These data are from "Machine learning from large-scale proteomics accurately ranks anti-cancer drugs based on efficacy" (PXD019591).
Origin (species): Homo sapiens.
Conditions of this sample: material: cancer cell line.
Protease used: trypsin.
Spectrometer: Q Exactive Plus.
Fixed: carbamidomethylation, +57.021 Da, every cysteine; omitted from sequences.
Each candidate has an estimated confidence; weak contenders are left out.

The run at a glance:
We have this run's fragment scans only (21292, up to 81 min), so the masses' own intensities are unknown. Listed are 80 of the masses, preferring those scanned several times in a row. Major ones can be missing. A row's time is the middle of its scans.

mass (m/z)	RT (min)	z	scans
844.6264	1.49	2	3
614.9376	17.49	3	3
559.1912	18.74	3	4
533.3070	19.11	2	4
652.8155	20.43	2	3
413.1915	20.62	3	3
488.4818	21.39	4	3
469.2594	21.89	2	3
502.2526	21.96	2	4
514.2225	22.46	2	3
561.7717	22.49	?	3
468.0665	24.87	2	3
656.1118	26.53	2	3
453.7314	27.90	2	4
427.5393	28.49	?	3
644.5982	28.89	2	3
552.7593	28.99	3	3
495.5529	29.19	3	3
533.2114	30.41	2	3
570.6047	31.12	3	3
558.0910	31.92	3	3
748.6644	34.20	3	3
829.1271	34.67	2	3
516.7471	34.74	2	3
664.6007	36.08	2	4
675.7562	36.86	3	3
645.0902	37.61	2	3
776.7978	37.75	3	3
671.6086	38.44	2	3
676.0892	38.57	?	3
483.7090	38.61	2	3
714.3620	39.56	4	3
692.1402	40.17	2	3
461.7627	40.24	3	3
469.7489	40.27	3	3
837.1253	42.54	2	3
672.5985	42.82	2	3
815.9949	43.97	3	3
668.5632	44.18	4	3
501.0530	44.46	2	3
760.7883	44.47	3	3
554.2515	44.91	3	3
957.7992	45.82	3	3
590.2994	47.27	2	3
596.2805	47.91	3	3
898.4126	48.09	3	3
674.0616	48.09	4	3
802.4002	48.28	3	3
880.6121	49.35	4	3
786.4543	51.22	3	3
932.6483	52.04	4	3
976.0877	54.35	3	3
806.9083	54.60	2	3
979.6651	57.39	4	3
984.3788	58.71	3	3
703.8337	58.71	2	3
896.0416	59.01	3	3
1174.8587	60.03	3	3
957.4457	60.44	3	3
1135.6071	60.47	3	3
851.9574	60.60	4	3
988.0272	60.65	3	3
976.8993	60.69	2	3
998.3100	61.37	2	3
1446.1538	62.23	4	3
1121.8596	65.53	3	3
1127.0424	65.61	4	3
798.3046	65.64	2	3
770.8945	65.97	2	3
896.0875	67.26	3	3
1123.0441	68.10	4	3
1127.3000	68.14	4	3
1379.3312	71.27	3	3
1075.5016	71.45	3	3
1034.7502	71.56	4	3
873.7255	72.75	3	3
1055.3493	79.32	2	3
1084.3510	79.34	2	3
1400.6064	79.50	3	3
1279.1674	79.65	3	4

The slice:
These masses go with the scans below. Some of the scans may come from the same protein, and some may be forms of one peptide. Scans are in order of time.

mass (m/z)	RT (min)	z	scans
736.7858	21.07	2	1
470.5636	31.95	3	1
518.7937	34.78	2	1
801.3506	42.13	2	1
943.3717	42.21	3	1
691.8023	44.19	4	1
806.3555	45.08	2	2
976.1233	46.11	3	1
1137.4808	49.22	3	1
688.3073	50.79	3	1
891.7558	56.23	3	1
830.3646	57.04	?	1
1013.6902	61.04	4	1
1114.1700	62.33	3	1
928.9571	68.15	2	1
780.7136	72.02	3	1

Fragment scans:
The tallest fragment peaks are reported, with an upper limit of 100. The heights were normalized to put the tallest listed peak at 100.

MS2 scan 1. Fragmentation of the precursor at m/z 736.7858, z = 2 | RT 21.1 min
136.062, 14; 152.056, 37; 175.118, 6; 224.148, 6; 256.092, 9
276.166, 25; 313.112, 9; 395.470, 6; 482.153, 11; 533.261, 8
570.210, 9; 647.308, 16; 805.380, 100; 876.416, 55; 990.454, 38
Assignment: GES[Phospho]ENAGTNQETR
Probability correct: 99%
Annotated peaks: y(1) (175.12), b(3)-H3PO4 (256.09), y(2) (276.17), y(4) (533.26), b(6)-H3PO4 (570.21), y(5) (647.31), y(7) (805.38), y(8) (876.42), y(9) (990.45)

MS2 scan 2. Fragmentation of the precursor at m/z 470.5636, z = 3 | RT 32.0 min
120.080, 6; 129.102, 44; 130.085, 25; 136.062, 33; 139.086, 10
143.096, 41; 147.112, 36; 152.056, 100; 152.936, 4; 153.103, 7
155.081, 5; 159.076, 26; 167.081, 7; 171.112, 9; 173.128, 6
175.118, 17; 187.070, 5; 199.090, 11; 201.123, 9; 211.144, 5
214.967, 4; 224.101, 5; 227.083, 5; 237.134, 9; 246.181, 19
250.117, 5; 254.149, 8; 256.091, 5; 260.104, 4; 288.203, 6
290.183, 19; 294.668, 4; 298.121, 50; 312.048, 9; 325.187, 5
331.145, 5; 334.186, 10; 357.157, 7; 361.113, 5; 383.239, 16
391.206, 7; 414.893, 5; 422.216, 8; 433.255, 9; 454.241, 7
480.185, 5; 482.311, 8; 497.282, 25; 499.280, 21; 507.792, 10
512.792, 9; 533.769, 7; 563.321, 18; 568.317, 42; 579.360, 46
Assignment: S[Phospho]PMQAVHPVHVK
Probability correct: 99%
Annotated peaks: y(1)-H2O (129.10), y(1)-NH3 (130.09), y(1) (147.11), b(2)-H3PO4 (167.08), y(2) (246.18), y(5)++ (290.18), b(3)-H3PO4 (298.12), MQA internal (331.15), VHP internal (334.19), PMQ internal (357.16), y(3) (383.24), y(11)+++ (414.89), VHPV internal (433.26), y(4) (482.31), y(9)-NH3++ (499.28), y(9)++ (507.79), b(10)-H3PO4++ (533.77), y(5) (579.36)

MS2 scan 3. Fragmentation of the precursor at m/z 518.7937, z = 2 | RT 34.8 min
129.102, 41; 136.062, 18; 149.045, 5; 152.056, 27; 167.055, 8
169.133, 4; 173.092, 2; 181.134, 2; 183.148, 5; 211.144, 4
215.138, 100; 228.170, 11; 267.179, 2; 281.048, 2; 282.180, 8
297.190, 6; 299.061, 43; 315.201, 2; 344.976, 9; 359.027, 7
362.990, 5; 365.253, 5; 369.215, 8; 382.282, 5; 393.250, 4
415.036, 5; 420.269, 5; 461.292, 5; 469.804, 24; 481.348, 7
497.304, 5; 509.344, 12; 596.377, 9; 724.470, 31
Assignment: KVSIVS[Phospho]KPV
Probability correct: 70%
Not ruled out: KVS[Phospho]IVSKPV, probability 30%
Annotated peaks under the best match: b(2)-NH3 (211.14), y(2) (215.14), b(2) (228.17), b(3)-H2O (297.19), b(3) (315.20), precursor-H3PO4++ (469.80), b(5)-H2O (509.34), b(6)-H3PO4 (596.38), b(7)-H3PO4 (724.47)

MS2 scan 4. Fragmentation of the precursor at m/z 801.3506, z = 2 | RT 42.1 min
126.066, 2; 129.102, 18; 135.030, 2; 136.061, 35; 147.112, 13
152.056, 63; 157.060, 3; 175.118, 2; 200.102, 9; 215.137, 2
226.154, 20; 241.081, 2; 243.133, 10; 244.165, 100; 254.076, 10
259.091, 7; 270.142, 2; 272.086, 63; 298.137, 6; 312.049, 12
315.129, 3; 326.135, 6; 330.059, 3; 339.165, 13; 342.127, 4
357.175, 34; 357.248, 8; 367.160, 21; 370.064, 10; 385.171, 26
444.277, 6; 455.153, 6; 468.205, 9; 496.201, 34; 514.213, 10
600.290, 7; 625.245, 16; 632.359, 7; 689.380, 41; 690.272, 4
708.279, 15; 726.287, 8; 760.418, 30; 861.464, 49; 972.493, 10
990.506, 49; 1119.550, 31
Assignment: SS[Phospho]DLEETAGSTSIPK
Probability correct: 65%
Not ruled out: S[Phospho]SDLEETAGSTSIPK, probability 30%
Annotated peaks under the best match: y(1)-H2O (129.10), y(1) (147.11), b(2)-H3PO4 (157.06), LE-CO internal (215.14), y(2)-H2O (226.15), EE-H2O internal (241.08), LE internal (243.13), y(2) (244.17), EE internal (259.09), b(3)-H3PO4 (272.09), y(3) (357.25), b(3) (370.06), b(4)-H3PO4 (385.17), y(4) (444.28), b(5)-H3PO4 (514.21), y(6) (632.36), y(7) (689.38), y(8) (760.42), y(9) (861.46), y(10)-H2O (972.49), y(10) (990.51), y(11) (1119.55)

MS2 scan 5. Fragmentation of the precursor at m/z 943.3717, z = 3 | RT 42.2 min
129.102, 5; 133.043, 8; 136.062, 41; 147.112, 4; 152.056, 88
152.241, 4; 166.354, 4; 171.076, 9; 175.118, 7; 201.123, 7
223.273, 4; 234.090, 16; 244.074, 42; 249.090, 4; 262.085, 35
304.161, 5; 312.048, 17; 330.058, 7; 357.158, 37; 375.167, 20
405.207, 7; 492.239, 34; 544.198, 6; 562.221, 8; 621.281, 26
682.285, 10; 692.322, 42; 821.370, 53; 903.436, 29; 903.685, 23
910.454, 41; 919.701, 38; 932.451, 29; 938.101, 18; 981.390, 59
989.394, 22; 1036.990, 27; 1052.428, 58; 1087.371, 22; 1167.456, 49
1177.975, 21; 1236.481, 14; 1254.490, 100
Assignment: CTLPEHES[Phospho]PSQDISDACEAESTER
Probability correct: 95%
Annotated peaks: a(1) (133.04), y(1) (175.12), IS internal (201.12), a(2) (234.09), b(2)-H2O (244.07), b(2) (262.09), y(2) (304.16), b(3)-H2O (357.16), b(3) (375.17), y(3) (405.21), y(4) (492.24), y(5) (621.28), b(12)-H3PO4++ (682.29), y(6) (692.32), y(8) (981.39), y(9) (1052.43), y(10) (1167.46), y(11)-H2O (1236.48), y(11) (1254.49)

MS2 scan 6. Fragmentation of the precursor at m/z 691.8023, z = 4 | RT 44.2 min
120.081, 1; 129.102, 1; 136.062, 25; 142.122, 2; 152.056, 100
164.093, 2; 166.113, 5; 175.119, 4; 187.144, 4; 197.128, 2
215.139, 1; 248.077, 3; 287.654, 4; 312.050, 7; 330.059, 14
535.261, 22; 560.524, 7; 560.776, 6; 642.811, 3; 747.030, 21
Assignment: LTDPHRAPS[Phospho]DTGSLS[Phospho]PPWDQDRR
Probability correct: 20%
Not ruled out: LTDPHRAPSDTGS[Phospho]LS[Phospho]PPWDQDRR, probability 15%; LTDPHRAPSDT[Phospho]GSLS[Phospho]PPWDQDRR, probability 10%
Annotated peaks under the best match: y(2)++ (166.11), y(1) (175.12), a(2) (187.14), b(2)-H2O (197.13), b(2) (215.14), y(4)++ (287.65), y(8)++ (535.26)

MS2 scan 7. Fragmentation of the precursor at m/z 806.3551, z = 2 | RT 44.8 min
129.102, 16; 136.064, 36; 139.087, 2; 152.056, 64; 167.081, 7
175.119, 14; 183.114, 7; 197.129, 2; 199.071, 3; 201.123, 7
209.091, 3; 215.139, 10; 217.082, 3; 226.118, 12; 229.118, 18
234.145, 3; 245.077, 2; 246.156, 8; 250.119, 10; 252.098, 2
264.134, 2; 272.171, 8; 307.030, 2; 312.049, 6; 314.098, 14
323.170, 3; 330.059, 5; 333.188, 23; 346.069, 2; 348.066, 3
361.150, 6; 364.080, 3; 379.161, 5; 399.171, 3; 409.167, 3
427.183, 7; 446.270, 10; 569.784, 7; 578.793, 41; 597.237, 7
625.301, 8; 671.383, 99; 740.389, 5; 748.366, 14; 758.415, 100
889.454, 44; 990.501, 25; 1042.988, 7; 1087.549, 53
Assignment: IDES[Phospho]PTMSPQLSAR
Probability correct: 99%
Annotated peaks: y(1) (175.12), a(2) (201.12), DE-CO internal (217.08), PQ internal (226.12), b(2) (229.12), DE internal (245.08), y(2) (246.16), y(3) (333.19), b(4)-H3PO4 (427.18), y(4) (446.27), y(11)-H3PO4++ (578.79), y(6) (671.38), y(7) (758.42), y(8) (889.45), y(9) (990.50), y(10) (1087.55)

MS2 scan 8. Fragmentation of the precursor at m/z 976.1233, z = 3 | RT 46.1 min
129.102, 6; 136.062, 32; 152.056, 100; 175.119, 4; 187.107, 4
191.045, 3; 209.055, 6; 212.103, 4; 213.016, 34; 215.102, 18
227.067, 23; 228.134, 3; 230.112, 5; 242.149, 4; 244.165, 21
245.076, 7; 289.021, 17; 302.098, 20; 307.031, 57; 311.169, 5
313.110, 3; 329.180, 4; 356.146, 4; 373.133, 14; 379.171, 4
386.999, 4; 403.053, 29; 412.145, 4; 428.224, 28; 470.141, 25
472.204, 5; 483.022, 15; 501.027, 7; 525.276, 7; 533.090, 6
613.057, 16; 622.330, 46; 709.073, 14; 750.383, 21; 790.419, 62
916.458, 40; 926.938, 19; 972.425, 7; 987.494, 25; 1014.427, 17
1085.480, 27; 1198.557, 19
Assignment: VDEGAGDSAAVASGGAQTLALAGS[Phospho]PAPSGHPK
Probability correct: 90%
Annotated peaks: y(1)-H2O (129.10), a(2) (187.11), SAA-H2O internal (212.10), b(2) (215.10), SAA internal (230.11), AAV internal (242.15), y(2) (244.17), DEG internal (302.10), SAAV internal (329.18), DEGA internal (373.13), PSGH internal (379.17), b(5) (472.20), y(5) (525.28), y(6) (622.33), y(8) (790.42), y(10)-H3PO4 (916.46), b(11) (972.43), y(11)-H3PO4 (987.49), y(11) (1085.48), y(12) (1198.56)

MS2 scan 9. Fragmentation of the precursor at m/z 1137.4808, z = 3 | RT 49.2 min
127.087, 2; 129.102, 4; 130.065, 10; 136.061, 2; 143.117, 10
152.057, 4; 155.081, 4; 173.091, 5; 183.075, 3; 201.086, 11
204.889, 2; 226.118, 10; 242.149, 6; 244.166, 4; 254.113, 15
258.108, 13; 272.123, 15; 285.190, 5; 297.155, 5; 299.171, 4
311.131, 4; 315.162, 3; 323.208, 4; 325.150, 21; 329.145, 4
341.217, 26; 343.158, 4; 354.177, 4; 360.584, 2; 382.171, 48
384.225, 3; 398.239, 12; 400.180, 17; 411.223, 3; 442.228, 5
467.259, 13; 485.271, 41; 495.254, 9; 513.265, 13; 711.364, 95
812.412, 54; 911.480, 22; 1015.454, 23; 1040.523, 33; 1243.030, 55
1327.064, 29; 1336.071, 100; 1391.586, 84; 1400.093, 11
Assignment: EAAAGIQWS[Phospho]EEETEDEEEEKEVTPESGPPK
Probability correct: 85%
Annotated peaks: GP-CO internal (127.09), y(1)-H2O (129.10), GP internal (155.08), a(2) (173.09), b(2)-H2O (183.08), b(2) (201.09), IQ internal (242.15), y(2) (244.17), b(3)-H2O (254.11), b(3) (272.12), GIQ internal (299.17), a(4) (315.16), y(3)-H2O (323.21), b(4)-H2O (325.15), y(3) (341.22), b(4) (343.16), b(5)-H2O (382.17), y(4) (398.24), b(5) (400.18), y(5)-H2O (467.26), y(5) (485.27), b(6)-H2O (495.25), b(6) (513.27), y(7) (711.36), y(8) (812.41), y(9) (911.48), y(18)++ (1015.45), y(10) (1040.52)

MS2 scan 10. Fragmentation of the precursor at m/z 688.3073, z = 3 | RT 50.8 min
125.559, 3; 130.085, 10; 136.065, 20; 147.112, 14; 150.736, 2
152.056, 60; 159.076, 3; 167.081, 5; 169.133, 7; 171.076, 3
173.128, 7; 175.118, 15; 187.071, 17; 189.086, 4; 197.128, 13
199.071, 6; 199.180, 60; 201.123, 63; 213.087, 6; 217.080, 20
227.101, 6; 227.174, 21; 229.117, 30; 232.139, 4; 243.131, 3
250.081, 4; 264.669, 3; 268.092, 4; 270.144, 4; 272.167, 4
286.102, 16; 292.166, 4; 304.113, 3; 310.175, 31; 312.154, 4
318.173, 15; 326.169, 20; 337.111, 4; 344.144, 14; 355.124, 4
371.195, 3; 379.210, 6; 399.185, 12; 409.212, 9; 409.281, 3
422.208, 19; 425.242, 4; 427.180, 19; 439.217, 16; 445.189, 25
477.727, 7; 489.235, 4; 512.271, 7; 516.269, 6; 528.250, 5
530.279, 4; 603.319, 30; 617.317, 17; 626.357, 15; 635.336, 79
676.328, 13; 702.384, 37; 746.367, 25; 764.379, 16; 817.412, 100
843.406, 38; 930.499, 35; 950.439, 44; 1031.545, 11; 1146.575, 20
Assignment: LLESSLS[Phospho]SSEGEEPVEYK
Probability correct: 45%
Not ruled out: LLESSLSS[Phospho]SEGEEPVEYK, probability 25%; LLESSLSSS[Phospho]EGEEPVEYK, probability 15%
Annotated peaks under the best match: y(1)-NH3 (130.09), y(1) (147.11), a(2) (199.18), b(2) (227.17), ESS-H2O internal (286.10), y(2)-H2O (292.17), ESS internal (304.11), y(2) (310.18), y(5)++ (318.17), EPV internal (326.17), b(4)-H2O (425.24), y(3) (439.22), PVEY internal (489.24), b(5)-H2O (512.27), b(5) (530.28), y(5) (635.34), y(6)-H2O (746.37), y(6) (764.38), y(8) (950.44)

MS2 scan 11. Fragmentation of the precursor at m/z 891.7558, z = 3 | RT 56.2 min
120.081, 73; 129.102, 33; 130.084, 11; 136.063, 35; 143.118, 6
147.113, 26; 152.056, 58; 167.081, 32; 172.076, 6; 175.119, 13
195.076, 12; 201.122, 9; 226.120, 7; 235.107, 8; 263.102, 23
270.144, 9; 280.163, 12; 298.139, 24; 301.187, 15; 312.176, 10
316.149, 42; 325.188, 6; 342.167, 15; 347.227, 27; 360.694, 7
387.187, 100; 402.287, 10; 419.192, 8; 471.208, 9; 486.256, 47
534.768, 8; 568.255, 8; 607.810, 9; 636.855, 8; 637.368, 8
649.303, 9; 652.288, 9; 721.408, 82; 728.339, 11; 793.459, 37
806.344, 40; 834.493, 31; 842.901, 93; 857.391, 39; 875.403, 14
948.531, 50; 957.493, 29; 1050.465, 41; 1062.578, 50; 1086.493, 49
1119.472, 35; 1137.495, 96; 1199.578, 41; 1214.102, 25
Assignment: FDGSENRPFSPS[Phospho]PLNNISSTVTVK
Probability correct: 85%
Annotated peaks: imm. F (120.08), y(1)-H2O (129.10), y(1)-NH3 (130.08), y(1) (147.11), IS internal (201.12), a(2) (235.11), b(2) (263.10), PLN internal (325.19), y(3) (347.23), y(12)++ (636.86), b(12)-H3PO4++ (652.29), y(7) (721.41), b(7) (806.34), y(8) (834.49), y(9) (948.53), b(9) (1050.47), y(10) (1062.58), b(10) (1137.50)

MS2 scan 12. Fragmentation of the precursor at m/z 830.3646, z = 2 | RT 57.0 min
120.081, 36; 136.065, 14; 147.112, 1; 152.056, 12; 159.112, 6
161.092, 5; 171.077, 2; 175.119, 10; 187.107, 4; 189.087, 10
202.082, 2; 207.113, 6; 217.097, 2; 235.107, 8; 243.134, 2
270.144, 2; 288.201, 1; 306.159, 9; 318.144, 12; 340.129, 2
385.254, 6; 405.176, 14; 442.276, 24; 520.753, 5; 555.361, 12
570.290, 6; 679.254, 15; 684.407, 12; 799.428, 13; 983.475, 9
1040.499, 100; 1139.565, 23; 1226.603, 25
Assignment: TSFSVGS[Phospho]DDELGPIR
Probability correct: 99%
Annotated peaks: imm. F (120.08), SV-CO internal (159.11), a(2) (161.09), b(2)-H2O (171.08), y(1) (175.12), SV internal (187.11), b(2) (189.09), SF-CO internal (207.11), SF-H2O internal (217.10), SF internal (235.11), EL internal (243.13), y(2) (288.20), b(3)-H2O (318.14), y(3) (385.25), b(4)-H2O (405.18), y(4) (442.28), y(10)-H3PO4++ (520.75), y(5) (555.36), y(11)-H3PO4++ (570.29), y(6) (684.41), y(7) (799.43), y(9)-H3PO4 (983.48), y(10)-H3PO4 (1040.50), y(11)-H3PO4 (1139.57), y(12)-H3PO4 (1226.60)

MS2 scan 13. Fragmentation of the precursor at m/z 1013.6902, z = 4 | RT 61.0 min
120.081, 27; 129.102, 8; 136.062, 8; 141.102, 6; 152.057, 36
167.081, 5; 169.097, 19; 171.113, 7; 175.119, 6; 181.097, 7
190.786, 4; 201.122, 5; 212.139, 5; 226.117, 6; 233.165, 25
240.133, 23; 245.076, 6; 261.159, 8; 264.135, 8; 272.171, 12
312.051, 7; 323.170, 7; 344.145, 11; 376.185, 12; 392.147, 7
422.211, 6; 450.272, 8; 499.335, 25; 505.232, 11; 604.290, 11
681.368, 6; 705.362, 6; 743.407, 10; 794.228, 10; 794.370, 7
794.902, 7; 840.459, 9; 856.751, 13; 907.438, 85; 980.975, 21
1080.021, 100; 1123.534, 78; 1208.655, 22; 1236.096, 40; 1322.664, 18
Assignment: IFDEVM[Oxidation]GCFSDS[Phospho]PPQSPTFPEAGHTSLYDEDKVPR
Probability correct: 70%
Not ruled out: IFDEVM[Oxidation]GCFS[Phospho]DSPPQSPTFPEAGHTSLYDEDKVPR, probability 20%
Annotated peaks under the best match: imm. F (120.08), y(1) (175.12), SL internal (201.12), PQ internal (226.12), a(2) (233.17), DE internal (245.08), b(2) (261.16), y(2) (272.17), PPQ internal (323.17), DEV internal (344.15), b(3) (376.19), FDE internal (392.15), y(4) (499.34), b(4) (505.23), b(5) (604.29), y(6) (743.41), y(23)+++ (856.75), y(16)++ (907.44), y(17)++ (980.98), y(19)++ (1080.02), y(20)++ (1123.53), y(22)++ (1236.10), y(11) (1322.66)

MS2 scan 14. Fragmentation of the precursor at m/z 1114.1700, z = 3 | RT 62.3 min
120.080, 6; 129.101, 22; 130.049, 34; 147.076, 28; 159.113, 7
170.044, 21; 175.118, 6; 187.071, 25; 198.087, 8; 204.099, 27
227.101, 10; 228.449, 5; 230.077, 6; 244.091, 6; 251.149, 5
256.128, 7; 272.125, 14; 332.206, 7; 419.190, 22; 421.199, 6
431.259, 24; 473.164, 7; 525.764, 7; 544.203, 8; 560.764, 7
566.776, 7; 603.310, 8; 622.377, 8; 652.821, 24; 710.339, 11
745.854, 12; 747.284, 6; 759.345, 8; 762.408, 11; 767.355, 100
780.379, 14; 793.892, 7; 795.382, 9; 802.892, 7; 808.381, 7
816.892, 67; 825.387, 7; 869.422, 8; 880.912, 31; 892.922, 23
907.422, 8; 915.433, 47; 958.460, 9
Assignment: [Carbamyl]-DLFLEHAHNLADNVQSISTENTTADGDNAGQ
Probability correct: 40%
Annotated peaks: imm. F (120.08), y(1)-NH3 (130.05), y(1) (147.08), y(2)-NH3 (187.07), y(2) (204.10), DN internal (230.08), EN internal (244.09), b(2) (272.13), b(3) (419.19), y(6)-NH3 (544.20), b(9)++ (560.76), b(11)++ (652.82), b(12)++ (710.34), y(8) (747.28), b(13)++ (767.36), b(6)-H2O (780.38), b(14)-NH3++ (808.38), b(14)++ (816.89), b(7) (869.42), b(15)++ (880.91), b(16)-H2O++ (915.43)

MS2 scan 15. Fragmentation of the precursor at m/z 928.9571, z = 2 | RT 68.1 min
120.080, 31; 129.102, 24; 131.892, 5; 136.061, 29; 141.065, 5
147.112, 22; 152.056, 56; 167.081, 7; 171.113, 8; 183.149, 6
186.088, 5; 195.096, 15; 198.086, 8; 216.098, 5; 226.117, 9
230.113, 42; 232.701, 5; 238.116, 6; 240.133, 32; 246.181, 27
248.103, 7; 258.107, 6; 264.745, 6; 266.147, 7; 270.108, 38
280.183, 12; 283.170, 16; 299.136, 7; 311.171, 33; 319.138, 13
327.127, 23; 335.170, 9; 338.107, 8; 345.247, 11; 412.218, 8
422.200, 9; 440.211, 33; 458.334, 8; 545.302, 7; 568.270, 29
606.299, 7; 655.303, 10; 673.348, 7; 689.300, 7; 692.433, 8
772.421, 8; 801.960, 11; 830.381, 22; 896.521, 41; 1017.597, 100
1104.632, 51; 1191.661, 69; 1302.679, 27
Assignment: LGS[Phospho]AEQSSPDLSFLVVK
Probability correct: 99%
Annotated peaks: imm. F (120.08), y(1)-H2O (129.10), y(1) (147.11), b(2) (171.11), QS-H2O internal (198.09), QS internal (216.10), EQ-CO internal (230.11), b(3)-H3PO4 (240.13), y(2) (246.18), EQ internal (258.11), b(4)-H3PO4 (311.17), b(3) (338.11), y(3) (345.25), b(5)-H3PO4 (440.21), y(4) (458.33), b(6)-H3PO4 (568.27), b(7)-H3PO4 (655.30), y(6) (692.43), y(9) (1017.60), y(10) (1104.63), y(11) (1191.66)

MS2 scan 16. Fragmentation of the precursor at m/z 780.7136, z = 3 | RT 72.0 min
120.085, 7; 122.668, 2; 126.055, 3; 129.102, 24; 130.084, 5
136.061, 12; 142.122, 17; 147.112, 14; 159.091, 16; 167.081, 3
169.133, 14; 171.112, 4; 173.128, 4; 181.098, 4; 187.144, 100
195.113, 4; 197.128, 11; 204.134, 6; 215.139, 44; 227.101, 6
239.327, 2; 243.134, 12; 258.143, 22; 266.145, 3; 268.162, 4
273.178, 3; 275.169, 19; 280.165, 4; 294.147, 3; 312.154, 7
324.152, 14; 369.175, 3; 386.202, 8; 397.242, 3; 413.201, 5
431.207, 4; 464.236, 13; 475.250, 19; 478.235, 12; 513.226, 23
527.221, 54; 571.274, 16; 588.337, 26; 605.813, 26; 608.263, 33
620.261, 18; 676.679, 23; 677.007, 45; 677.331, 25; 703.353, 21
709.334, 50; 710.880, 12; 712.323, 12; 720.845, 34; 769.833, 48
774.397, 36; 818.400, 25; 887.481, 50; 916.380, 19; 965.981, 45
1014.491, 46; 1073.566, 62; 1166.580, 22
Assignment: LTPPESQS[Phospho]PLHWLADLAEQK
Probability correct: 80%
Not ruled out: LTPPES[Phospho]QSPLHWLADLAEQK, probability 20%
Annotated peaks under the best match: y(1)-H2O (129.10), y(1)-NH3 (130.08), y(1) (147.11), imm. W (159.09), a(2) (187.14), PP internal (195.11), b(2)-H2O (197.13), b(2) (215.14), PE internal (227.10), y(2)-NH3 (258.14), y(2) (275.17), PPE internal (324.15), y(3)-H2O (386.20), y(4) (475.25), y(5) (588.34), y(10)++ (605.81), y(6) (703.35), y(18)+++ (709.33), y(12)++ (710.88), y(7) (774.40), y(8) (887.48), y(17)-H3PO4++ (965.98), y(9) (1073.57)

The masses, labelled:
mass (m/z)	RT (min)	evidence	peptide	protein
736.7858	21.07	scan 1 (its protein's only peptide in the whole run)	GES[Phospho]ENAGTNQETR	SRSF4 (rests on one peptide)
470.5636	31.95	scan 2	S[Phospho]PMQAVHPVHVK	FOXP1
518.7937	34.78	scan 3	KVSIVS[Phospho]KPV (site uncertain)	ARHGAP35
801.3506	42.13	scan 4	SS[Phospho]DLEETAGSTSIPK (site uncertain)	NOP56
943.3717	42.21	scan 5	CTLPEHES[Phospho]PSQDISDACEAESTER	LRRFIP1
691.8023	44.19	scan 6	LTDPHRAPS[Phospho]DTGSLS[Phospho]PPWDQDRR (only a guess)	MIA2, if the peptide is right
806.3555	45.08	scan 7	IDES[Phospho]PTMSPQLSAR	ABR
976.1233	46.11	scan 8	VDEGAGDSAAVASGGAQTLALAGS[Phospho]PAPSGHPK	OGFR
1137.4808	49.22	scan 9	EAAAGIQWS[Phospho]EEETEDEEEEKEVTPESGPPK	NOP2
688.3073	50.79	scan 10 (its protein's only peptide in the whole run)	LLESSLS[Phospho]SSEGEEPVEYK (site uncertain)	ITGA5 (rests on one peptide)
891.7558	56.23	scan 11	FDGSENRPFSPS[Phospho]PLNNISSTVTVK	RIF1
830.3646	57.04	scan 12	TSFSVGS[Phospho]DDELGPIR	ARHGAP35
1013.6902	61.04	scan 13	IFDEVM[Oxidation]GCFSDS[Phospho]PPQSPTFPEAGHTSLYDEDKVPR (site uncertain)	ACACA
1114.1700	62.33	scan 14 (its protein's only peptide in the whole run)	[Carbamyl]-DLFLEHAHNLADNVQSISTENTTADGDNAGQ (only a guess)	CEBPG, if the peptide is right (rests on one peptide)
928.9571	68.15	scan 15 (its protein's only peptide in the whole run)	LGS[Phospho]AEQSSPDLSFLVVK	PRIMPOL (rests on one peptide)
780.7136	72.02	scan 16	LTPPESQS[Phospho]PLHWLADLAEQK (site uncertain)	JMJD1C

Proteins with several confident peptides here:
- Scans 3 and 12: 2 peptides of Rho GTPase-activating protein 35 (ARHGAP35, Q9NRY4). These scans cover residues 1148-1156 and 1173-1187 of its 1499 residues.